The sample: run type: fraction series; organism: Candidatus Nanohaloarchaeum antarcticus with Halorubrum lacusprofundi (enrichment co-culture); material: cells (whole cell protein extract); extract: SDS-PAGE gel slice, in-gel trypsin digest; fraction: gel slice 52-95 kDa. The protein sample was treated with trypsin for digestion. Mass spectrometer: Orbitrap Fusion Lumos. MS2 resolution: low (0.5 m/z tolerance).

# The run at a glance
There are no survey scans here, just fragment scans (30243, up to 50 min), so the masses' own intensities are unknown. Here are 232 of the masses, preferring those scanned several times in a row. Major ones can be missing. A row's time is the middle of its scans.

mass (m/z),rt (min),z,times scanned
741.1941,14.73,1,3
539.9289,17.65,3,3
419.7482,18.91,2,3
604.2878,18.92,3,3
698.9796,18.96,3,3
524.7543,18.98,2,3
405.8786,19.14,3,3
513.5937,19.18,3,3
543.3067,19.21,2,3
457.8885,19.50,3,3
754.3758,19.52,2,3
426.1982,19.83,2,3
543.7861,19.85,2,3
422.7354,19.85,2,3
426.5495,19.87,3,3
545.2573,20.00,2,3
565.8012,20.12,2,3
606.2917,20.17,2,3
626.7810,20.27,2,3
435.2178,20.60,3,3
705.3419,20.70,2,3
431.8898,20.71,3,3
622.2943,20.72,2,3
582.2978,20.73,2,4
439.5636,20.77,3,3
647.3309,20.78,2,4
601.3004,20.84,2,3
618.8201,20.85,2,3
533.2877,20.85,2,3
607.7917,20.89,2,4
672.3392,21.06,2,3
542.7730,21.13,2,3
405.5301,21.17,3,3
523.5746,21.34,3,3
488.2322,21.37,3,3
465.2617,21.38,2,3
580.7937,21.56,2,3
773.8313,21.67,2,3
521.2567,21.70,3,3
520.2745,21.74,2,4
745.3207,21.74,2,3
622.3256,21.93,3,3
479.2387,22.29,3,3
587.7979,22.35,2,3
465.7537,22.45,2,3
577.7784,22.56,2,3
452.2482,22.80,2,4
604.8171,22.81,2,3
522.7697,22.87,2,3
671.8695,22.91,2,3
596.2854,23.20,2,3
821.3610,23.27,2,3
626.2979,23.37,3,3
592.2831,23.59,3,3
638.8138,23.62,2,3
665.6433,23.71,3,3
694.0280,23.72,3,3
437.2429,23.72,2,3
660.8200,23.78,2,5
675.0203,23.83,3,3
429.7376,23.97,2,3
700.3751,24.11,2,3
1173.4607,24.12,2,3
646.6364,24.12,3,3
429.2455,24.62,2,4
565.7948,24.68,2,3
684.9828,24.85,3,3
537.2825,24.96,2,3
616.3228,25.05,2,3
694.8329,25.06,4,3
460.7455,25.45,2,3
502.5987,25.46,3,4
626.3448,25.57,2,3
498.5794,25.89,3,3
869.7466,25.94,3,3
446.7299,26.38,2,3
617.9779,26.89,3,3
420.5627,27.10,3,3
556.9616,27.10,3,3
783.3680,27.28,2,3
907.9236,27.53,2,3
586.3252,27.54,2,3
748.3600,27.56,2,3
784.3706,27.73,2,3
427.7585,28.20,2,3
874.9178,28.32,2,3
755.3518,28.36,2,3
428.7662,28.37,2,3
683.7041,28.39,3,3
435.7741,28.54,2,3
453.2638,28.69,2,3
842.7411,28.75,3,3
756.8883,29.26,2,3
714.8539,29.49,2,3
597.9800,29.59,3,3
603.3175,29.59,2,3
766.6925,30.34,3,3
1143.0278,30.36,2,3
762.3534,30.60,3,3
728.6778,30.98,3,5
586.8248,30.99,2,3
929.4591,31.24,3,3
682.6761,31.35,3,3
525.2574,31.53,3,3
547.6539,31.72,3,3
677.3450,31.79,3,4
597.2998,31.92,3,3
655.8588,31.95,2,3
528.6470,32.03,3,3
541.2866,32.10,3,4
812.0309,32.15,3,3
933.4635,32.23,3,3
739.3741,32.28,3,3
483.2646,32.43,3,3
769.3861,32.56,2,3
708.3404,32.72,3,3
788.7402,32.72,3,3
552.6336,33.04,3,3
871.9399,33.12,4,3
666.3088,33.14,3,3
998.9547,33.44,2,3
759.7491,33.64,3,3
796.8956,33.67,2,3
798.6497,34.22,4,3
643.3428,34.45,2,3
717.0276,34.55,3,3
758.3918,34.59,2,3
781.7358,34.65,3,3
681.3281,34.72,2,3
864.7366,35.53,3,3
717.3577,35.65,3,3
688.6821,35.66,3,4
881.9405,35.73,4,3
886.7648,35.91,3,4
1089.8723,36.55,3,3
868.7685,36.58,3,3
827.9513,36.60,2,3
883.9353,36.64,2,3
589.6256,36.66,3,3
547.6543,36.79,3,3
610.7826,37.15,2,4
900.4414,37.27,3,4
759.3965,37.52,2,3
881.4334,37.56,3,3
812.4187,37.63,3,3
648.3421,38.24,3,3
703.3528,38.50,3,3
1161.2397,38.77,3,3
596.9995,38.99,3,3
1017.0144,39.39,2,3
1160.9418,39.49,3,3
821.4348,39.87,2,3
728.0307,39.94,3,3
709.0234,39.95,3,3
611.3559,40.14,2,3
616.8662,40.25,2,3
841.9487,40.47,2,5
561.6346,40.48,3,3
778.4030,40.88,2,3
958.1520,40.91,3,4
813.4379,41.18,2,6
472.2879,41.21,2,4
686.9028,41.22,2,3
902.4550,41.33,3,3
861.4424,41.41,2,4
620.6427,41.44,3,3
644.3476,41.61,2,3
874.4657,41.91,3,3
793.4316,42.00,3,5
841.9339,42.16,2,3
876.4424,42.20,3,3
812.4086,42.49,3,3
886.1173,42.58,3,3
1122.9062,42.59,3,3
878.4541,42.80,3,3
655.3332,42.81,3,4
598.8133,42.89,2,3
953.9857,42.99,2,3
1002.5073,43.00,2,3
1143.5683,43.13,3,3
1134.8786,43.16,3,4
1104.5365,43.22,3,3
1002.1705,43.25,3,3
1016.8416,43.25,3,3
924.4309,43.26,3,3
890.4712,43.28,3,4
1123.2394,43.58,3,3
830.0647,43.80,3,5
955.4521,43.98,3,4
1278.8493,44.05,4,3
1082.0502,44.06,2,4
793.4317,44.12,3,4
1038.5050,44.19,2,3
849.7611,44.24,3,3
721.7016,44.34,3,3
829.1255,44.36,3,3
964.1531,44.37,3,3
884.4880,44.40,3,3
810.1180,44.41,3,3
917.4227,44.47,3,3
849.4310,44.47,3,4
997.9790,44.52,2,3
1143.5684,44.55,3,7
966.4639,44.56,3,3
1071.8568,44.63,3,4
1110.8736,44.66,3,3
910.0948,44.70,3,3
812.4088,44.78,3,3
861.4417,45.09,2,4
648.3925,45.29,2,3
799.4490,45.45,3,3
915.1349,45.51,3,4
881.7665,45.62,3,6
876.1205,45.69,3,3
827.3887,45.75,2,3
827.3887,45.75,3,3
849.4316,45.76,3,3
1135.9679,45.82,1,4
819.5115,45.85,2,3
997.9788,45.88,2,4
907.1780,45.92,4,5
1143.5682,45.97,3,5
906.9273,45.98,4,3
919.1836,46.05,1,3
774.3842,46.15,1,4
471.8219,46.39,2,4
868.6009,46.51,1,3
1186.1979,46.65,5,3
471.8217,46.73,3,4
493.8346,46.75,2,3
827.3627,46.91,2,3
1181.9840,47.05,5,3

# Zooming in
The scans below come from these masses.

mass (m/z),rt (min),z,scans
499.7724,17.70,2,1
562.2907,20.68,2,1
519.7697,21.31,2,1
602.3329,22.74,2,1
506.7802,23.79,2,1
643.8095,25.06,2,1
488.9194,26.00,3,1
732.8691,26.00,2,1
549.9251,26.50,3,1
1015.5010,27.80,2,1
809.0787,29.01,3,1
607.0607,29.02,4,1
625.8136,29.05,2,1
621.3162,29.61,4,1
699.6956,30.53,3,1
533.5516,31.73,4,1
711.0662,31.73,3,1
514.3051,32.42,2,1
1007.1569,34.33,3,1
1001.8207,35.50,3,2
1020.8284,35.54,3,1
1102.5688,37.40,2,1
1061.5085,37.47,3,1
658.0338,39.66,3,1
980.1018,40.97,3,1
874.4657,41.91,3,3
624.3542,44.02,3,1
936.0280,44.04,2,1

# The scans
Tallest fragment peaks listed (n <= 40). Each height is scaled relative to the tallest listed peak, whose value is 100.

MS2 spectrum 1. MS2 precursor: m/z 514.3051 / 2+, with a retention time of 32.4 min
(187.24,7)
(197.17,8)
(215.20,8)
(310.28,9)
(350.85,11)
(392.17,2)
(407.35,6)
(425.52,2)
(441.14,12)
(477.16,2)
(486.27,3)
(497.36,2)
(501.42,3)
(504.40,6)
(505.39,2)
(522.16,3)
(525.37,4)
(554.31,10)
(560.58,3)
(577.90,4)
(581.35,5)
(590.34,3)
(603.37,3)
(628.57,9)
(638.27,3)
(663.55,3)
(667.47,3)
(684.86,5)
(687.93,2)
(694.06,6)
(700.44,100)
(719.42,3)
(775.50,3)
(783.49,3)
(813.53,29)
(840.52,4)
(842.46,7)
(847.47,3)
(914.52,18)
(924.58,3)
Rank 1: ITIPVDEIK
Match confidence: probable
Competing matches: none close
Fragment assignments: a2 = 187.24 | b2-H2O = 197.17 | b2 = 215.20 | b3-H2O = 310.28 | y6(2+) = 350.85 | y4-H2O = 486.27 | y4 = 504.40 | y5 = 603.37 | y6 = 700.44 | y7 = 813.53 | y8 = 914.52

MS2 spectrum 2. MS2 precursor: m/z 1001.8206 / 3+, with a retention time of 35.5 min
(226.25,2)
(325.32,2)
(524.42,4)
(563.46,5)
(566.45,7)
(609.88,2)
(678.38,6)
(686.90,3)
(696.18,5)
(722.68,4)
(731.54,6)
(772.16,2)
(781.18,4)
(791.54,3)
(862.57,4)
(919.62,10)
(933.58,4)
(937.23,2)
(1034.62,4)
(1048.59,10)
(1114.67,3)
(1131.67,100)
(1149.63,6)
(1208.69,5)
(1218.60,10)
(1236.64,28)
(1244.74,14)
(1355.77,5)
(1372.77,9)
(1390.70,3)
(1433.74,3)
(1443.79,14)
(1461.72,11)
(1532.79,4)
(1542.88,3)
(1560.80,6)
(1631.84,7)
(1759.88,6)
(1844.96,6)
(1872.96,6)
Rank 1: ASEGDRVFADTSPGAVAQIPDQLDVTGMR
Match confidence: secure
Competing matches: none close
Fragment assignments: y5 = 563.46 | y6 = 678.38 | b14(2+) = 696.18 | b15(2+) = 731.54 | b16(2+) = 781.18 | y7 = 791.54 | b8 = 862.57 | y8 = 919.62 | b9 = 933.58 | b19(2+) = 937.23 | y9 = 1034.62 | b10 = 1048.59 | y10-NH3 = 1114.67 | y10 = 1131.67 | b11 = 1149.63 | a12 = 1208.69 | b12-H2O = 1218.60 | b12 = 1236.64 | y11 = 1244.74 | y12-NH3 = 1355.77 | y12 = 1372.77 | b14 = 1390.70 | y13 = 1443.79 | b15 = 1461.72 | y14 = 1542.88 | b16 = 1560.80 | b17 = 1631.84 | b18 = 1759.88 | b19 = 1872.96

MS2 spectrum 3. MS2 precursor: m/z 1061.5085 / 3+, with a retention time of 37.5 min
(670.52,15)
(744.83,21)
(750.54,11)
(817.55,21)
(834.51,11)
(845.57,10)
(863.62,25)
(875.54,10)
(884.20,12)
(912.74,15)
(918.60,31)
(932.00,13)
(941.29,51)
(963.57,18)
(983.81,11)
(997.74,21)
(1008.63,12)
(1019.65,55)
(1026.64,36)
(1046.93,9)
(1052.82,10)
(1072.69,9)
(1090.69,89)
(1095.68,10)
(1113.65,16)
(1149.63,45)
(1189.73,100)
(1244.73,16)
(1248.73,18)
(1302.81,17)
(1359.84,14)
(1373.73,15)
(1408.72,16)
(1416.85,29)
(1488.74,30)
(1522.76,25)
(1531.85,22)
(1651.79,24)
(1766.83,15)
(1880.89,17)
Rank 1: EHLRDVLYSMEDYDGGIVATTFSSHIAR
Match confidence: secure
Competing matches: none close
Fragment assignments: y6 = 670.52 | b12(2+) = 744.83 | b6 = 750.54 | y7 = 817.55 | b7-H2O = 845.57 | b7 = 863.62 | b14(2+) = 884.20 | b15(2+) = 912.74 | y8 = 918.60 | b16-H2O(2+) = 932.00 | b16(2+) = 941.29 | b17(2+) = 997.74 | b8-H2O = 1008.63 | y9 = 1019.65 | b8 = 1026.64 | b18(2+) = 1046.93 | y10-H2O = 1072.69 | y10 = 1090.69 | b9-H2O = 1095.68 | b9 = 1113.65 | y11 = 1189.73 | b10 = 1244.73 | y12 = 1302.81 | y13 = 1359.84 | b11 = 1373.73 | y14 = 1416.85 | b12 = 1488.74 | y15 = 1531.85 | b13 = 1651.79 | b14 = 1766.83 | b16 = 1880.89

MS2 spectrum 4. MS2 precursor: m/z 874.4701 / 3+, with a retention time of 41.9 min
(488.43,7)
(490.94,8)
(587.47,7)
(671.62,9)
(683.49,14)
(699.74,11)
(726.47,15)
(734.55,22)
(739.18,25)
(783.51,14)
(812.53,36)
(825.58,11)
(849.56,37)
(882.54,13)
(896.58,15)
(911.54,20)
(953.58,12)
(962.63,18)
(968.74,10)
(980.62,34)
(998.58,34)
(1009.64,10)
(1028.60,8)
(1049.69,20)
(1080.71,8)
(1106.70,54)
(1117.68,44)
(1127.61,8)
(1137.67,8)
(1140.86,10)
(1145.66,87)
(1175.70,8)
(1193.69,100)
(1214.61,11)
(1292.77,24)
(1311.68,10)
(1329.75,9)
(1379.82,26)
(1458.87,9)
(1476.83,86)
Rank 1: NREGLLEVSFPSVSGSIDFVTLVR
Match confidence: secure
Competing matches: none close
Fragment assignments: y4 = 488.43 | y5 = 587.47 | b6 = 683.49 | y6 = 734.55 | y14(2+) = 739.18 | b7 or y15(2+) = 812.53 | y7 = 849.56 | y17-H2O(2+) = 896.58 | b8 = 911.54 | y8 = 962.63 | b9-H2O = 980.62 | b9 = 998.58 | y9 = 1049.69 | y10 = 1106.70 | a10 or b21(2+) = 1117.68 | b10-H2O = 1127.61 | b10 = 1145.66 | y11-H2O = 1175.70 | y11 = 1193.69 | y12 = 1292.77 | b12 = 1329.75 | y13 = 1379.82 | y14-H2O = 1458.87 | y14 = 1476.83

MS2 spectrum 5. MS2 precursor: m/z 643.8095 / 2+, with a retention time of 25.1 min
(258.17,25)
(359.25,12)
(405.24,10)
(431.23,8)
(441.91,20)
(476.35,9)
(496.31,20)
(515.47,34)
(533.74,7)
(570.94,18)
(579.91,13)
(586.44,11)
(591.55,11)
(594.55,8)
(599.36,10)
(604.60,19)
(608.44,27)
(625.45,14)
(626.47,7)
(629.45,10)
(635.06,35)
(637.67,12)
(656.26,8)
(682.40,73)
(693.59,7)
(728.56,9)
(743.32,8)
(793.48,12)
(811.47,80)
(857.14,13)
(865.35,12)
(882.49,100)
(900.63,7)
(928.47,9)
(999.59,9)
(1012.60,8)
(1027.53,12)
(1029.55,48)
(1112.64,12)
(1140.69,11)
Rank 1: AGEFAEGEHALR
Match confidence: secure
Competing matches: none close
Fragment assignments: b3 = 258.17 | y3 = 359.25 | b4 = 405.24 | y8(2+) = 441.91 | b5 = 476.35 | y4 = 496.31 | y9(2+) = 515.47 | y10-H2O(2+) = 570.94 | y10(2+) = 579.91 | y11-H2O(2+) = 599.36 | y11(2+) or y5-NH3 = 608.44 | y5 = 625.45 | y5+i = 626.47 | parent-H2O(2+) = 635.06 | y6 = 682.40 | y7-H2O = 793.48 | y7 = 811.47 | y8 = 882.49 | b9 = 928.47 | b10 = 999.59 | y9-NH3 = 1012.60 | y9 = 1029.55 | b11 = 1112.64

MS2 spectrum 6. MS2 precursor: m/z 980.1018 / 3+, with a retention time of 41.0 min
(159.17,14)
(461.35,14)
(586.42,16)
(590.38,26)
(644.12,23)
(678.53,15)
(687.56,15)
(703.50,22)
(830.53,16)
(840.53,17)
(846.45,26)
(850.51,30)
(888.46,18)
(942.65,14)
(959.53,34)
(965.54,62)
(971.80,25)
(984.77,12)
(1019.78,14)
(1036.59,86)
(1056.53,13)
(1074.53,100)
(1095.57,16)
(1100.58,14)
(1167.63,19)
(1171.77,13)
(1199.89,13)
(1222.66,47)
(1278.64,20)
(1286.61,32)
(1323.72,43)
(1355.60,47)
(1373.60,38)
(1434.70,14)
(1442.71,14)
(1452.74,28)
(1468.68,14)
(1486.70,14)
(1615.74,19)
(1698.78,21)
Rank 1: SVYDEHDIDPDSIETWADFIEEGQK
Match confidence: secure
Competing matches: none close
Fragment assignments: immonium W = 159.17 | y4 = 461.35 | b10(2+) = 586.42 | y5 = 590.38 | b11(2+) = 644.12 | b12-H2O(2+) = 678.53 | b12(2+) = 687.56 | y6 = 703.50 | b7 = 846.45 | y7 = 850.51 | b8 = 959.53 | y8 = 965.54 | y9 = 1036.59 | b9-H2O = 1056.53 | b9 = 1074.53 | y19-H2O(2+) = 1095.57 | y10 = 1222.66 | b11 = 1286.61 | y11 = 1323.72 | b12-H2O = 1355.60 | b12 = 1373.60 | y12-H2O = 1434.70 | y12 = 1452.74 | b13-H2O = 1468.68 | b13 = 1486.70 | b14 = 1615.74 | b15-H2O = 1698.78

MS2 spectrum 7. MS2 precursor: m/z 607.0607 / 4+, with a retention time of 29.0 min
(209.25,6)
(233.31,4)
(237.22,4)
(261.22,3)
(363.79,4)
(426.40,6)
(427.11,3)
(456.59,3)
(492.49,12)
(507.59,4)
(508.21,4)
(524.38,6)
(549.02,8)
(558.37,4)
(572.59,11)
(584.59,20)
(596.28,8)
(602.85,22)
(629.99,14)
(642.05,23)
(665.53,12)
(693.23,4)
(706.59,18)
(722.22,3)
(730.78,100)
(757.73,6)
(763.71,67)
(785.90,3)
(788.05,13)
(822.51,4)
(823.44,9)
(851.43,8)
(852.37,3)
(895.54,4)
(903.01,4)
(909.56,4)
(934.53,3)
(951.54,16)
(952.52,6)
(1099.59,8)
Rank 1: HVIRDTEYEDALAGEIGRQPR
Match confidence: secure
Competing matches: none close
Fragment assignments: a2 = 209.25 | b2 = 237.22 | y6(2+) = 363.79 | b7(2+) = 426.40 | y9(2+) = 492.49 | y10(2+) = 549.02 | b9(2+) = 572.59 | y11(2+) = 584.59 | y5-NH3 = 596.28 | parent-H2O(4+) = 602.85 | b10(2+) = 629.99 | y12(2+) = 642.05 | b11(2+) = 665.53 | y13(2+) = 706.59 | y19(3+) = 730.78 | y20(3+) = 763.71 | b14(2+) = 785.90 | y14(2+) = 788.05 | a7 = 823.44 | b7 = 851.43 | y8-NH3 = 895.54 | y16(2+) = 903.01 | y17-H2O(2+) = 951.54

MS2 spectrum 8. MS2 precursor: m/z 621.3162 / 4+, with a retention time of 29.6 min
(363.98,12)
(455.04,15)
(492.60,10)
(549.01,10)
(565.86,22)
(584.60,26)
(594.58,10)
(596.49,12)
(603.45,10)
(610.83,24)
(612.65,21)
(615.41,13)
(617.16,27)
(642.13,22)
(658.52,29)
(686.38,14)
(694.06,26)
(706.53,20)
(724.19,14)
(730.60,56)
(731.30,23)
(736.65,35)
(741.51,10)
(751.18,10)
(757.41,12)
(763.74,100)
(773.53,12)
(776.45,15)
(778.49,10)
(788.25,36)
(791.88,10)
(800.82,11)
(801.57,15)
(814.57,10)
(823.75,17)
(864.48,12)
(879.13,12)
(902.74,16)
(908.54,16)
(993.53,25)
Rank 1: H[+57.0215]VIRDTEYEDALAGEIGRQPR
Match confidence: outside chance
Competing matches: [+57.0215]-HVIRDTEYEDALAGEIGRQPR, outside chance; HVIRD[+57.0215]TEYEDALAGEIGRQPR, outside chance; HVIRDTE[+57.0215]YEDALAGEIGRQPR, outside chance
Same sequence; the site is what is uncertain.
Fragment assignments, assuming the first: b7(2+) = 455.04 | y10(2+) = 549.01 | y11(2+) = 584.60 | parent-H2O(4+) = 617.16 | y12(2+) = 642.13 | b10(2+) = 658.52 | b11(2+) = 694.06 | y13(2+) = 706.53 | y19(3+) = 730.60 | b12-H2O(2+) = 741.51 | y20(3+) = 763.74 | y14(2+) = 788.25 | b14(2+) = 814.57 | b15(2+) = 879.13 | b7 = 908.54

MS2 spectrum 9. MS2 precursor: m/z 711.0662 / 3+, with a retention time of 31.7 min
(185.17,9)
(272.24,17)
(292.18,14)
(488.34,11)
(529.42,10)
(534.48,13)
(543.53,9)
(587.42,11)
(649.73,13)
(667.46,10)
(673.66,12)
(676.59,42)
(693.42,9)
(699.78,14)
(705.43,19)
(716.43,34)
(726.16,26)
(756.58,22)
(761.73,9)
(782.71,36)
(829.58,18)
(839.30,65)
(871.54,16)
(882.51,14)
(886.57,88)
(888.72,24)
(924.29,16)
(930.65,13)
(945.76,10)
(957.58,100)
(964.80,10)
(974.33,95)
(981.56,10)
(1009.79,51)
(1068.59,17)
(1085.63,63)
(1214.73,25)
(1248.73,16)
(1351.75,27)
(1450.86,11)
Rank 1: LAGNVLLVHETIN[+0.9840]QVKEPR
Match confidence: probable
Competing matches: none close
Fragment assignments: b2 = 185.17 | y2 = 272.24 | y4 = 529.42 | y9-H2O(2+) = 534.48 | y9(2+) = 543.53 | y17(3+) = 649.73 | y11-H2O(2+) or y18-H2O(3+) = 667.46 | y18(3+) = 673.66 | y11(2+) = 676.59 | parent-H2O(3+) = 705.43 | y12(2+) = 726.16 | y6 = 756.58 | y13(2+) = 782.71 | y14(2+) = 839.30 | y7 = 871.54 | y15(2+) = 888.72 | b17(2+) = 930.65 | y16(2+) = 945.76 | y17(2+) = 974.33 | y18(2+) = 1009.79 | y9-NH3 = 1068.59 | y9 = 1085.63 | y10 = 1214.73 | y11 = 1351.75 | y12 = 1450.86

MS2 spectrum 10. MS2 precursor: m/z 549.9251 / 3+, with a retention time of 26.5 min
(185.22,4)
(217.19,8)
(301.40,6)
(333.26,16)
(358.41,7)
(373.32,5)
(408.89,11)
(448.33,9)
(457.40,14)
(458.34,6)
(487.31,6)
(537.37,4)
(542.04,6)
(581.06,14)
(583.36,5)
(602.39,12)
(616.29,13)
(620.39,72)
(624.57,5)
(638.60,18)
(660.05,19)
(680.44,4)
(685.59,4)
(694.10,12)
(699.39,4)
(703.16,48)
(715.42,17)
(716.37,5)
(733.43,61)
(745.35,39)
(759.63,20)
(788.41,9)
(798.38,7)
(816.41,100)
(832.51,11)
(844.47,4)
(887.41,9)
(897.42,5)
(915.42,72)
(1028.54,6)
Rank 1: HYADEEAVLATDGTR
Match confidence: secure
Competing matches: none close
Fragment assignments: y3 = 333.26 | y7-H2O(2+) = 358.41 | b6(2+) = 373.32 | b7(2+) = 408.89 | y4 = 448.33 | b4 = 487.31 | y6-H2O = 602.39 | b5 = 616.29 | y6 = 620.39 | y7-H2O = 715.42 | y7 = 733.43 | b6 = 745.35 | a7 = 788.41 | b7-H2O = 798.38 | b7 = 816.41 | y8 = 832.51 | a8 = 887.41 | b8-H2O = 897.42 | b8 = 915.42 | b9 = 1028.54

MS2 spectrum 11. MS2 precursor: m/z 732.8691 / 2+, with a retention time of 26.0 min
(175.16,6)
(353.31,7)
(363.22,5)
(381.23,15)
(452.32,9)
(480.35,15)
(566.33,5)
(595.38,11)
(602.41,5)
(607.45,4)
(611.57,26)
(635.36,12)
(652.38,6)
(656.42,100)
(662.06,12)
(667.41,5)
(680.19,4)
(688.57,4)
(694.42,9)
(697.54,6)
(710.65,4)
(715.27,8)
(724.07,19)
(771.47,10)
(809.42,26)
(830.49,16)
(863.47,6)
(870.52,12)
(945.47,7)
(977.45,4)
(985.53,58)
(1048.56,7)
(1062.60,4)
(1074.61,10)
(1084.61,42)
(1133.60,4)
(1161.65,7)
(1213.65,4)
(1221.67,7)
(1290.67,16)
Rank 1: AATHVDVDPGVVER
Match confidence: probable
Competing matches: none close
Fragment assignments: y1 = 175.16 | a4 = 353.31 | b4-H2O = 363.22 | b4 = 381.23 | a5 = 452.32 | b5 = 480.35 | b6 = 595.38 | y11-H2O(2+) = 602.41 | y11(2+) = 611.57 | y6 = 656.42 | y12(2+) = 662.06 | y13-H2O(2+) = 688.57 | b7 = 694.42 | y13(2+) = 697.54 | parent-H2O(2+) = 724.07 | y7 = 771.47 | b8 = 809.42 | y8 = 870.52 | b10-H2O = 945.47 | y9 = 985.53 | b11 = 1062.60 | y10 = 1084.61 | a12 = 1133.60 | b12 = 1161.65 | y11 = 1221.67 | b13 = 1290.67

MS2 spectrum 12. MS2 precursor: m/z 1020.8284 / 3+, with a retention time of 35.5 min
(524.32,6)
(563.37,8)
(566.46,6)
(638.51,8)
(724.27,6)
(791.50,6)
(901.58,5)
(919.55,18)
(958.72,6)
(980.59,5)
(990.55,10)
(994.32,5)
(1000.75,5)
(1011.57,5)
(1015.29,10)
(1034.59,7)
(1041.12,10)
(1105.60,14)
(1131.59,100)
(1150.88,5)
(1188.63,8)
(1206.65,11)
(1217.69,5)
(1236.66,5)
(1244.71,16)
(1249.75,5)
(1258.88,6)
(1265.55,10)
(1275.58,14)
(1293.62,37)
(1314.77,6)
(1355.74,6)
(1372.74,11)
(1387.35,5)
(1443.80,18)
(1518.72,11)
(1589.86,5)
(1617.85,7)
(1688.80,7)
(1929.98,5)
Rank 1: ASEGD[+57.0215]RVFADTSPGAVAQIPDQLDVTGMR
Match confidence: outside chance
Competing matches: [+57.0215]-ASEGDRVFADTSPGAVAQIPDQLDVTGMR, outside chance; ASEGDRVFAD[+57.0215]TSPGAVAQIPDQLDVTGMR, outside chance; ASE[+57.0215]GDRVFADTSPGAVAQIPDQLDVTGMR, outside chance
Same sequence; the site is what is uncertain.
Fragment assignments, assuming the first: y5 = 563.37 | y10(2+) = 566.46 | b14(2+) = 724.27 | y7 = 791.50 | y8 or b8 = 919.55 | b9 = 990.55 | parent-H2O(3+) = 1015.29 | y9 = 1034.59 | b10 = 1105.60 | y10 = 1131.59 | b11-H2O = 1188.63 | b11 = 1206.65 | y11 = 1244.71 | b24(2+) = 1249.75 | b12-H2O = 1275.58 | b12 = 1293.62 | y12-NH3 = 1355.74 | y12 = 1372.74 | y26(2+) = 1387.35 | y13 = 1443.80 | b15 = 1518.72 | b16 = 1617.85 | b17 = 1688.80 | b19 = 1929.98

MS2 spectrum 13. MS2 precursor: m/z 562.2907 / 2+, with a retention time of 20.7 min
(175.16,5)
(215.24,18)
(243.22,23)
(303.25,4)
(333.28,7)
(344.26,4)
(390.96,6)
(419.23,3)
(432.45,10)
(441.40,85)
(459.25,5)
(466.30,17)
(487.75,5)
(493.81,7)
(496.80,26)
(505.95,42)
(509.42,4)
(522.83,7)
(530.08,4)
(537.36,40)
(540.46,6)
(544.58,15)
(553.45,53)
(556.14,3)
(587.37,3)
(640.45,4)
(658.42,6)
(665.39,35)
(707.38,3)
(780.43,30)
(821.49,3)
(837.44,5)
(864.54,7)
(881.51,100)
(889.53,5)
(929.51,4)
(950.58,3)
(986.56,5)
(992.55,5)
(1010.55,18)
Rank 1: LETDKAYQR
Match confidence: secure
Competing matches: none close
Fragment assignments: y1 = 175.16 | a2 = 215.24 | b2 = 243.22 | y2 = 303.25 | y5(2+) = 333.28 | b3 = 344.26 | y6(2+) = 390.96 | y7-H2O(2+) = 432.45 | y7(2+) = 441.40 | b4 = 459.25 | y3 = 466.30 | y8-H2O(2+) = 496.80 | y8(2+) = 505.95 | y4 = 537.36 | parent-H2O(2+) = 553.45 | b5 = 587.37 | b6-H2O = 640.45 | b6 = 658.42 | y5 = 665.39 | y6 = 780.43 | b7 = 821.49 | y7-NH3 = 864.54 | y7 = 881.51 | y8-H2O = 992.55 | y8 = 1010.55

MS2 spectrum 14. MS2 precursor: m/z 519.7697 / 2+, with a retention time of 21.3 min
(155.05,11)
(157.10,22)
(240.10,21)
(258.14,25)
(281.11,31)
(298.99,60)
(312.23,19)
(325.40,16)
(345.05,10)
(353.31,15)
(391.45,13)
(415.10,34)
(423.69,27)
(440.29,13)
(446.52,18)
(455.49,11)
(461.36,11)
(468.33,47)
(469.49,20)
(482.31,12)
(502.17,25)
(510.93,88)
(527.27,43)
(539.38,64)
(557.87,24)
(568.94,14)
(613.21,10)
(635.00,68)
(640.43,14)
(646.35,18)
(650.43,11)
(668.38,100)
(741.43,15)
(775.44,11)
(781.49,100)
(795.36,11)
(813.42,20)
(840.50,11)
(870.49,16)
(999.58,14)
Rank 1: EQIEAGVHR
Match confidence: secure
Competing matches: none close
Fragment assignments: y1-H2O = 157.10 | b2-H2O = 240.10 | b2 = 258.14 | y2 = 312.23 | b3-H2O = 353.31 | y7(2+) = 391.45 | y8(2+) = 455.49 | y4 = 468.33 | y4+i = 469.49 | b4-H2O = 482.31 | parent-H2O(2+) = 510.93 | y5 = 539.38 | y6-H2O = 650.43 | y6 = 668.38 | y7 = 781.49

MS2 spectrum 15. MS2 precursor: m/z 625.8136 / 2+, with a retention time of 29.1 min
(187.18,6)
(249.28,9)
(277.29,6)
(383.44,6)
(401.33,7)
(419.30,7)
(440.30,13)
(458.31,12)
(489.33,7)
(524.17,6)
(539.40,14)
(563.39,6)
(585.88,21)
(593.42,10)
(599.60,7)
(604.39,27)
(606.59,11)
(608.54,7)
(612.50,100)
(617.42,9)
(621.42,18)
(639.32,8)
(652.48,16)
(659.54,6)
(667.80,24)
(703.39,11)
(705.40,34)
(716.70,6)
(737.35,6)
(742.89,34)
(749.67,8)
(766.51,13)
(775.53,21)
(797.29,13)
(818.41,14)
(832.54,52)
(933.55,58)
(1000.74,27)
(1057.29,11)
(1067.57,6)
Rank 1: EGMTGYPAVVAR
Match confidence: probable
Competing matches: none close
Fragment assignments: b2 = 187.18 | b4-H2O = 401.33 | b4 = 419.30 | b5-H2O = 458.31 | y6 = 612.50 | b6-H2O = 621.42 | b6 = 639.32 | y7 = 775.53 | y8 = 832.54 | y9 = 933.55

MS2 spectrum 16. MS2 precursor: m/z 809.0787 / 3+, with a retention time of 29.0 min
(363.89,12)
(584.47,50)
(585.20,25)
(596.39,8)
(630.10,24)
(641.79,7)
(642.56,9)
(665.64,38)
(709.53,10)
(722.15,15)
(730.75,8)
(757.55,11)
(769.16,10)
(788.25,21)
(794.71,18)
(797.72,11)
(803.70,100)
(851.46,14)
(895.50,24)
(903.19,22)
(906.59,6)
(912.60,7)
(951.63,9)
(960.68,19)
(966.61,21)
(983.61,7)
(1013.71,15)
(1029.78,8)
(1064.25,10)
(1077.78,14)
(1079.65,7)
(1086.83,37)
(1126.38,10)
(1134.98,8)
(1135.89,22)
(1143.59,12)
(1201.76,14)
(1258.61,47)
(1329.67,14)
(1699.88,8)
The same neutral mass as scan 7, at another charge and at about the same time. The peaks in common include that scan's b10(2+), b11(2+), y6(2+), y11(2+), y12(2+), y14(2+), y16(2+) and y19(3+).
Rank 1: HVIRDTEYEDALAGEIGRQPR
Match confidence: secure
Competing matches: none close
Fragment assignments: y6(2+) = 363.89 | y11(2+) = 584.47 | y5-NH3 = 596.39 | b10(2+) = 630.10 | y12(2+) = 641.79 | b11(2+) = 665.64 | y6-NH3 = 709.53 | b12(2+) = 722.15 | y19(3+) = 730.75 | b13(2+) = 757.55 | y14(2+) = 788.25 | b7 = 851.46 | y8-NH3 = 895.50 | y16(2+) = 903.19 | y8 = 912.60 | y17-H2O(2+) = 951.63 | y17(2+) = 960.68 | y9-NH3 = 966.61 | y9 = 983.61 | b18(2+) = 1013.71 | y18-H2O(2+) = 1029.78 | b19(2+) = 1077.78 | y10-NH3 = 1079.65 | b20(2+) = 1126.38 | b9 = 1143.59 | b10 = 1258.61 | b11 = 1329.67 | b15 = 1699.88

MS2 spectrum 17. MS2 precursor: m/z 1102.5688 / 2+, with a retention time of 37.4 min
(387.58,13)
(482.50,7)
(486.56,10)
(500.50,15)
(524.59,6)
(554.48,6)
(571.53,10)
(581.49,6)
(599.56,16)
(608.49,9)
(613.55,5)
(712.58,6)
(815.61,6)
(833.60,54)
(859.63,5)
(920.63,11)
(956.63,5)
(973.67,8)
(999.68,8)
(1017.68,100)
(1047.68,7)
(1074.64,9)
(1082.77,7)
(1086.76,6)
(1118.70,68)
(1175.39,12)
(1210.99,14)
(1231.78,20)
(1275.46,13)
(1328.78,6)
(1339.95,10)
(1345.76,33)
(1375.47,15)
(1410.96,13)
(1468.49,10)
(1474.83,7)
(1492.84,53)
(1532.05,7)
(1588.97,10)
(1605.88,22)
Rank 1: IVGDDVIFNITPSPGASTC[+57.0215]LK
Match confidence: secure
Competing matches: none close
Fragment assignments: b5-H2O = 482.50 | b5 or y10-H2O(2+) = 500.50 | a6 = 571.53 | b6-H2O = 581.49 | b6 = 599.56 | y5 = 608.49 | b7 = 712.58 | y8-H2O = 815.61 | y8 = 833.60 | b8 = 859.63 | y9 = 920.63 | b9-NH3 = 956.63 | b9 = 973.67 | y10-H2O = 999.68 | y10 = 1017.68 | b10 = 1086.76 | y11 = 1118.70 | y12 = 1231.78 | y13-NH3 = 1328.78 | y13 = 1345.76 | y14-H2O = 1474.83 | y14 = 1492.84 | y15-NH3 = 1588.97 | y15 = 1605.88

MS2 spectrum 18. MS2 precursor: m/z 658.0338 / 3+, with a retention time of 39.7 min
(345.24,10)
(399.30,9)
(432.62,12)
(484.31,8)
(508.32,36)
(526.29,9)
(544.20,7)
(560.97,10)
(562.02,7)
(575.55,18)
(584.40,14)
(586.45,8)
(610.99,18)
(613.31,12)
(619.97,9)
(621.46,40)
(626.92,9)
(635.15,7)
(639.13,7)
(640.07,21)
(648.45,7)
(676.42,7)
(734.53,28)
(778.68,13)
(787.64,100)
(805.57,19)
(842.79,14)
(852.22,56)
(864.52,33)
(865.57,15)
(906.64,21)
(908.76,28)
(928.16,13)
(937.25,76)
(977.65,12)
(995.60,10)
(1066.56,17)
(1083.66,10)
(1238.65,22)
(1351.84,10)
Rank 1: VGIEPDRDLATALLYGIR
Match confidence: secure
Competing matches: none close
Fragment assignments: y3 = 345.24 | b4 = 399.30 | y4 = 508.32 | b11-H2O(2+) = 575.55 | b11(2+) = 584.40 | b12-H2O(2+) = 610.99 | b12(2+) = 619.97 | y5 = 621.46 | b13(2+) = 676.42 | y6 = 734.53 | y14-H2O(2+) = 778.68 | y14(2+) = 787.64 | y7 = 805.57 | y15(2+) = 852.22 | b8-H2O = 864.52 | b8-H2O+i = 865.57 | y8 = 906.64 | y16(2+) = 908.76 | y17-H2O(2+) = 928.16 | y17(2+) = 937.25 | y9 = 977.65 | b9 = 995.60 | b10 = 1066.56 | b12 = 1238.65 | b13 = 1351.84

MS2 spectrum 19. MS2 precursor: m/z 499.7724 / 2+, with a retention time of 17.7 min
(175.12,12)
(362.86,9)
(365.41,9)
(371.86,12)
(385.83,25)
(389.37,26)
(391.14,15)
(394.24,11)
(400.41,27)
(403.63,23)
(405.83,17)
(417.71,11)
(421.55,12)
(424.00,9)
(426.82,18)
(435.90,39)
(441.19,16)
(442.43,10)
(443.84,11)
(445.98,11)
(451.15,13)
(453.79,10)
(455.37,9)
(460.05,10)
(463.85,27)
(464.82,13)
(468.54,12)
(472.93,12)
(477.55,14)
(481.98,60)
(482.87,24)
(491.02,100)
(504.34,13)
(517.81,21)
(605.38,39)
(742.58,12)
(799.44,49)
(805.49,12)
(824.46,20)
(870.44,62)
Rank 1: KAGHTTIDR
Match confidence: secure
Competing matches: none close
Fragment assignments: y1 = 175.12 | y6(2+) = 371.86 | b4 = 394.24 | y7(2+) = 400.41 | y8(2+) = 435.90 | parent-H2O(2+) = 491.02 | y4 = 504.34 | y5 = 605.38 | y7 = 799.44 | b8 = 824.46 | y8 = 870.44

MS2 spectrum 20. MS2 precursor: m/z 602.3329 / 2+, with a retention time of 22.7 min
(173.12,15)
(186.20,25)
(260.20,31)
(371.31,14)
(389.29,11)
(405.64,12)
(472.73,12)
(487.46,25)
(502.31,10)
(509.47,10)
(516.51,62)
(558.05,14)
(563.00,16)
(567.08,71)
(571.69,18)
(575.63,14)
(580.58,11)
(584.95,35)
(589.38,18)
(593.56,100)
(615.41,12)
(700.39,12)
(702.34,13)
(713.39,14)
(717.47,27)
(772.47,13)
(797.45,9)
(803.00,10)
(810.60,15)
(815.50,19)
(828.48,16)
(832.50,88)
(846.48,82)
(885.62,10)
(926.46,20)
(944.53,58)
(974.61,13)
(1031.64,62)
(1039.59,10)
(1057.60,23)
Rank 1: ATGKEQSIEIK
Match confidence: secure
Competing matches: none close
Fragment assignments: b2 = 173.12 | y2 = 260.20 | y3-H2O = 371.31 | y3 = 389.29 | y4 = 502.31 | y9(2+) = 516.51 | y10-H2O(2+) = 558.05 | y10(2+) = 567.08 | y5 = 589.38 | parent-H2O(2+) = 593.56 | b6 = 615.41 | y6-NH3 = 700.39 | b7 = 702.34 | y6 = 717.47 | b8-H2O = 797.45 | b8 = 815.50 | y7-H2O = 828.48 | y7 = 846.48 | b9-H2O = 926.46 | b9 = 944.53 | y8 = 974.61 | y9 = 1031.64 | b10-H2O = 1039.59 | b10 = 1057.60

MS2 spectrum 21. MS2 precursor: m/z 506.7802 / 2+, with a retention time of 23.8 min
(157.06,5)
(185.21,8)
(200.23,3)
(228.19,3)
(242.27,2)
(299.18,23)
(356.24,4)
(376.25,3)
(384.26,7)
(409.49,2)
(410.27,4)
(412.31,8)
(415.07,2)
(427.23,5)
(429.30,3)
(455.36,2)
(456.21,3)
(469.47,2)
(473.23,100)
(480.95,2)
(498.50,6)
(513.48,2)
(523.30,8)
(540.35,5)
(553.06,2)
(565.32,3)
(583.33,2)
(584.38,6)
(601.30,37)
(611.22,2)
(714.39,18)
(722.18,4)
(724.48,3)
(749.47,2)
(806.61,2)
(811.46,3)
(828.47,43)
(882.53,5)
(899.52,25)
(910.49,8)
Rank 1: IANLQPGGSR
Match confidence: secure
Competing matches: none close
Fragment assignments: b2 = 185.21 | y5-H2O(2+) = 228.19 | b3 = 299.18 | y4 = 376.25 | a4 = 384.26 | b4 = 412.31 | y5-H2O = 455.36 | y5-NH3 = 456.21 | y5 = 473.23 | b5-NH3 = 523.30 | b5 = 540.35 | y6-H2O = 583.33 | y6-NH3 = 584.38 | y6 = 601.30 | y7 = 714.39 | y8-NH3 = 811.46 | y8 = 828.47 | y9-NH3 = 882.53 | y9 = 899.52

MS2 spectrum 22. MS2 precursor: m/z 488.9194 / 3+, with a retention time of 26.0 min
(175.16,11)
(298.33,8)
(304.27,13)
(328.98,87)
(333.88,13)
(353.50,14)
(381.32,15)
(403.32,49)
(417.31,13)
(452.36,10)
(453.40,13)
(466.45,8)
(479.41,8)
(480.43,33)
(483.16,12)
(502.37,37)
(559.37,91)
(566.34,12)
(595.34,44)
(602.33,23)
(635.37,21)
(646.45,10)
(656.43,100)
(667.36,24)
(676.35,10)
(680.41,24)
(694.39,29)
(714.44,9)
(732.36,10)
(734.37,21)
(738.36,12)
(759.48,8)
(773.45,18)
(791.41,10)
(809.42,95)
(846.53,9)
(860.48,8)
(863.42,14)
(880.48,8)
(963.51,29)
The same neutral mass as scan 11, in a different charge state and at about the same time. The peaks in common include scan 11's b4, b5, b6, b7, b8, y1 and y6.
Rank 1: AATHVDVDPGVVER
Match confidence: secure
Competing matches: none close
Fragment assignments: y1 = 175.16 | b6(2+) = 298.33 | y2 = 304.27 | y6(2+) = 328.98 | b4 = 381.32 | y3 = 403.32 | a5 = 452.36 | b5 = 480.43 | parent-H2O(3+) = 483.16 | y4 = 502.37 | y5 = 559.37 | b6 = 595.34 | y11-H2O(2+) = 602.33 | y6 = 656.43 | b7-H2O = 676.35 | b7 = 694.39 | b8-H2O = 791.41 | b8 = 809.42 | b10 = 963.51

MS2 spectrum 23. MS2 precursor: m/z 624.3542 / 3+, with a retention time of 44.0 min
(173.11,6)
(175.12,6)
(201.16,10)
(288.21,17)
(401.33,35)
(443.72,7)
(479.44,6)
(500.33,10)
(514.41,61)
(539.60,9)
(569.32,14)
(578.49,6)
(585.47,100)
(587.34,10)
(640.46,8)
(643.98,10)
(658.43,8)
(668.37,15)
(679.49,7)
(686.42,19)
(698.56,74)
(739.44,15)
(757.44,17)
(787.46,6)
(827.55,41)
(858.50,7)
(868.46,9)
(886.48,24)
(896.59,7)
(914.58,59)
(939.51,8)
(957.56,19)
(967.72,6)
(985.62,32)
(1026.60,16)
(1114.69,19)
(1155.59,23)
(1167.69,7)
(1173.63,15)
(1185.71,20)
Rank 1: no confident match

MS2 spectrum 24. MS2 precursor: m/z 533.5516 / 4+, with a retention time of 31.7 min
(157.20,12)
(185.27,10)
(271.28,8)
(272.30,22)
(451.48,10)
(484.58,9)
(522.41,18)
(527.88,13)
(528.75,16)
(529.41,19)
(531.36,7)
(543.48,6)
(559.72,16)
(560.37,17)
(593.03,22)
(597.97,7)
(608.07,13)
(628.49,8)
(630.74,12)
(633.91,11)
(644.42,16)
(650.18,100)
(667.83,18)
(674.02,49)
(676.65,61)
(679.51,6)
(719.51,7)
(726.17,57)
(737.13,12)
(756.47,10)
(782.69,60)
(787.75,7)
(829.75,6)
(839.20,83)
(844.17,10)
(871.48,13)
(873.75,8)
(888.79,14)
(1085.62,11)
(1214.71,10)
Same neutral mass as scan 9, in a different charge state and at about the same time. The peaks in common include scan 9's y9(2+), y10, y11(2+), y12(2+), y13(2+), y14(2+), y15(2+) and y17(3+).
Rank 1: LAGNVLLVHETIN[+0.9840]QVKEPR
Match confidence: probable
Competing matches: LAGNVLLVHETINQ[+0.9840]VKEPR, outside chance
Same sequence; the site is what is uncertain.
Fragment assignments, assuming the first: a2 or y1-H2O = 157.20 | b2 = 185.27 | y2 = 272.30 | y11(3+) = 451.48 | y12(3+) = 484.58 | y13(3+) = 522.41 | y4 = 529.41 | y9(2+) = 543.48 | y15(3+) = 593.03 | y10(2+) = 608.07 | y5 = 628.49 | b12(2+) or y16(3+) = 630.74 | y17(3+) = 650.18 | y11(2+) = 676.65 | b13-H2O(2+) = 679.51 | y12(2+) = 726.17 | y6 = 756.47 | y13(2+) = 782.69 | y14(2+) = 839.20 | y7 = 871.48 | y15(2+) = 888.79 | y9 = 1085.62 | y10 = 1214.71

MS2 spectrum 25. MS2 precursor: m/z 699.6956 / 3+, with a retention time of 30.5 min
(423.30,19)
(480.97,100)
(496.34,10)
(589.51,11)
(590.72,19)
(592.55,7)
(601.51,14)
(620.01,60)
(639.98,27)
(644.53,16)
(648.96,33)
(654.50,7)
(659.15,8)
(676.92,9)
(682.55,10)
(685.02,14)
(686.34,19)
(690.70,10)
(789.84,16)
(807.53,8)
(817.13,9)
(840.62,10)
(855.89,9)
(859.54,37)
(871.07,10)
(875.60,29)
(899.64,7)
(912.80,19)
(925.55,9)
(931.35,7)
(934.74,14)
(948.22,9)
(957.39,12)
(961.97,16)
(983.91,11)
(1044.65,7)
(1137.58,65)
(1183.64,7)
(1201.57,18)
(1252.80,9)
Rank 1: IVDRFLDYDDRTGSGIVR
Match confidence: probable
Competing matches: none close
Fragment assignments: y8(2+) = 423.30 | y9(2+) = 480.97 | y15(3+) = 590.72 | y11(2+) = 620.01 | y14(2+) = 807.53 | b15(2+) = 855.89 | b7 = 859.54 | b16(2+) = 912.80 | b17(2+) = 961.97 | b9 = 1137.58

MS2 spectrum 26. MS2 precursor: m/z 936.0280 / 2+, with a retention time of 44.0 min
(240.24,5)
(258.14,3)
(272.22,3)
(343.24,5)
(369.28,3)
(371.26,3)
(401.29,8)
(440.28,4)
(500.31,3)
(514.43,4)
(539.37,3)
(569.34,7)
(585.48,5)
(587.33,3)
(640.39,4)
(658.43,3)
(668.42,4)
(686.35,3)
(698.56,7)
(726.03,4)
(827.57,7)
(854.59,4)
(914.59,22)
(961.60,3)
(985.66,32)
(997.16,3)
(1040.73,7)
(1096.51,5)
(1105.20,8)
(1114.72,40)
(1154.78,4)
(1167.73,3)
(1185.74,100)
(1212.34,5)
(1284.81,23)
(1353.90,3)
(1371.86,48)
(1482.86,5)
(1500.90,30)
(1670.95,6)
Rank 1: VTGLESVGE[+14.0157]ASELALLLR
Match confidence: probable
Competing matches: none close
Fragment assignments: b3-H2O = 240.24 | b3 = 258.14 | a4 = 343.24 | b4 = 371.26 | y3 = 401.29 | b5 = 500.31 | y4 = 514.43 | b6-H2O = 569.34 | y5 = 585.48 | b6 = 587.33 | a7 = 658.43 | b7-H2O = 668.42 | b7 = 686.35 | y6 = 698.56 | y7 = 827.57 | y8 = 914.59 | y9 = 985.66 | y11-H2O = 1167.73 | y11 = 1185.74 | y12 = 1284.81 | y13-H2O = 1353.90 | y13 = 1371.86 | y14-H2O = 1482.86 | y14 = 1500.90 | y16 = 1670.95

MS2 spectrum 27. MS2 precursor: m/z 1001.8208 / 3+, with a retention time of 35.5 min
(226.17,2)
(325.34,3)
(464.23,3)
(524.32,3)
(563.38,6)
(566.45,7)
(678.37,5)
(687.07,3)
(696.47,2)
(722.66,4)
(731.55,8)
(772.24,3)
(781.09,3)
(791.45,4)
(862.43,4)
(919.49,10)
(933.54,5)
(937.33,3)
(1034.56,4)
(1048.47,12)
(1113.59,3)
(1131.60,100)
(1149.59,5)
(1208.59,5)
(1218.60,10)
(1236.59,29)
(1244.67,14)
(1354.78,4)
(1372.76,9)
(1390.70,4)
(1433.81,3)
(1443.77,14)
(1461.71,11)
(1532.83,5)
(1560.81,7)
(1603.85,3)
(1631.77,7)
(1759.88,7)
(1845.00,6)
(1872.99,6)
The same precursor as scan 2 and at about the same time. The peaks in common include that scan's y6, y7, y8, y9, y10, y11, y12 and y13.
Rank 1: ASEGDRVFADTSPGAVAQIPDQLDVTGMR
Match confidence: secure
Competing matches: none close
Fragment assignments: y4 = 464.23 | y5 = 563.38 | y6 = 678.37 | b15(2+) = 731.55 | b16(2+) = 781.09 | y7 = 791.45 | b8 = 862.43 | y8 = 919.49 | b9 = 933.54 | b19(2+) = 937.33 | y9 = 1034.56 | b10 = 1048.47 | y10-H2O = 1113.59 | y10 = 1131.60 | b11 = 1149.59 | a12 = 1208.59 | b12-H2O = 1218.60 | b12 = 1236.59 | y11 = 1244.67 | y12-H2O = 1354.78 | y12 = 1372.76 | b14 = 1390.70 | y13 = 1443.77 | b15 = 1461.71 | b16 = 1560.81 | b17 = 1631.77 | b18 = 1759.88 | b19 = 1872.99

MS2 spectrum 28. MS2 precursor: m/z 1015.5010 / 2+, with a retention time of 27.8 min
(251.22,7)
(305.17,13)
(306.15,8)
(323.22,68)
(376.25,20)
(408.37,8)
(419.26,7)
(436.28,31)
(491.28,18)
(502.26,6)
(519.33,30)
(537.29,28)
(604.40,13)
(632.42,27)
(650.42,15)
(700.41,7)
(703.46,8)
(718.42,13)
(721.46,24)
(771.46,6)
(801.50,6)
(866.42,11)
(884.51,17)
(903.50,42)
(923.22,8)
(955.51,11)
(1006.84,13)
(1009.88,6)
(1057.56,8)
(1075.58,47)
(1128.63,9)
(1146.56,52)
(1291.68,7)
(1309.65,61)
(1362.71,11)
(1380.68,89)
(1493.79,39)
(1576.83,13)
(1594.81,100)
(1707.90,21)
Rank 1: unknown

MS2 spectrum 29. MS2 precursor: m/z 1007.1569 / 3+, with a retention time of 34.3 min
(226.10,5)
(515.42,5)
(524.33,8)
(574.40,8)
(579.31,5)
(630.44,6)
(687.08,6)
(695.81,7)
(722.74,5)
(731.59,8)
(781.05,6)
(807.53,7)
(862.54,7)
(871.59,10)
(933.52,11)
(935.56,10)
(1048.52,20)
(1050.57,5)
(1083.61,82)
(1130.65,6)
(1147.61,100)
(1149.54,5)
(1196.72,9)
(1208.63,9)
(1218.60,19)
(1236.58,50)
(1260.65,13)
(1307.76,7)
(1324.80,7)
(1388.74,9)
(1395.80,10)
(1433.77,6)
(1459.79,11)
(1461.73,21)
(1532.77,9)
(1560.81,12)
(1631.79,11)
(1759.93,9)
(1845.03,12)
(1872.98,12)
Compared with scan 27, the neutral mass is about 16.01 Da heavier. The peaks in common include scan 27's b12, b15, b15(2+), b16, b16(2+), b17, b18 and b19. Moved by the same mass: scan 27's y5 to 579.31, y8 to 935.56, y9 to 1050.57, y10 to 1147.61, y11 to 1260.65.
Rank 1: ASEGDRVFADTSPGAVAQIPDQLDVTGM[+15.9949]R
Match confidence: secure
Competing matches: none close
Fragment assignments: y10(2+) = 574.40 | y5 = 579.31 | b14-H2O(2+) = 687.08 | b14(2+) = 695.81 | b15(2+) = 731.59 | b16(2+) = 781.05 | b8 = 862.54 | b18-H2O(2+) = 871.59 | b9 = 933.52 | y8 = 935.56 | b10 = 1048.52 | y9 = 1050.57 | y10-NH3 = 1130.65 | y10 = 1147.61 | b11 = 1149.54 | a12 = 1208.63 | b12-H2O = 1218.60 | b12 = 1236.58 | y11 = 1260.65 | y12 = 1388.74 | a15 = 1433.77 | y13 = 1459.79 | b15 = 1461.73 | a16 = 1532.77 | b16 = 1560.81 | b17 = 1631.79 | b18 = 1759.93 | b19 = 1872.98

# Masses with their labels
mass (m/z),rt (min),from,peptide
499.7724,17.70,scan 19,KAGHTTIDR
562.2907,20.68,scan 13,LETDKAYQR
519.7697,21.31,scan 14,EQIEAGVHR
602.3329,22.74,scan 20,ATGKEQSIEIK
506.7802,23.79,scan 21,IANLQPGGSR
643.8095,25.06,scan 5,AGEFAEGEHALR
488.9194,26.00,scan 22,AATHVDVDPGVVER
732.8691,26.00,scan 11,AATHVDVDPGVVER
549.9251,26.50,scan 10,HYADEEAVLATDGTR
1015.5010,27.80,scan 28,not assigned
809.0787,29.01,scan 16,HVIRDTEYEDALAGEIGRQPR
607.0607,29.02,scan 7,HVIRDTEYEDALAGEIGRQPR
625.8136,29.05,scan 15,EGMTGYPAVVAR
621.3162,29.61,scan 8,H[+57.0215]VIRDTEYEDALAGEIGRQPR (site uncertain)
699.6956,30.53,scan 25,IVDRFLDYDDRTGSGIVR
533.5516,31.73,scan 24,LAGNVLLVHETIN[+0.9840]QVKEPR (site uncertain)
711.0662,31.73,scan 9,LAGNVLLVHETIN[+0.9840]QVKEPR
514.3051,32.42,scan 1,ITIPVDEIK
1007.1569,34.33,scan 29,ASEGDRVFADTSPGAVAQIPDQLDVTGM[+15.9949]R
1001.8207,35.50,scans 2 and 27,ASEGDRVFADTSPGAVAQIPDQLDVTGMR
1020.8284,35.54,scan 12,ASEGD[+57.0215]RVFADTSPGAVAQIPDQLDVTGMR (only a guess)
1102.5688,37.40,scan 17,IVGDDVIFNITPSPGASTC[+57.0215]LK
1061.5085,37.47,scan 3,EHLRDVLYSMEDYDGGIVATTFSSHIAR
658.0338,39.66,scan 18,VGIEPDRDLATALLYGIR
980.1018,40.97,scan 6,SVYDEHDIDPDSIETWADFIEEGQK
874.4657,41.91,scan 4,NREGLLEVSFPSVSGSIDFVTLVR
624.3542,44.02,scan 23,not assigned
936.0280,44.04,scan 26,VTGLESVGE[+14.0157]ASELALLLR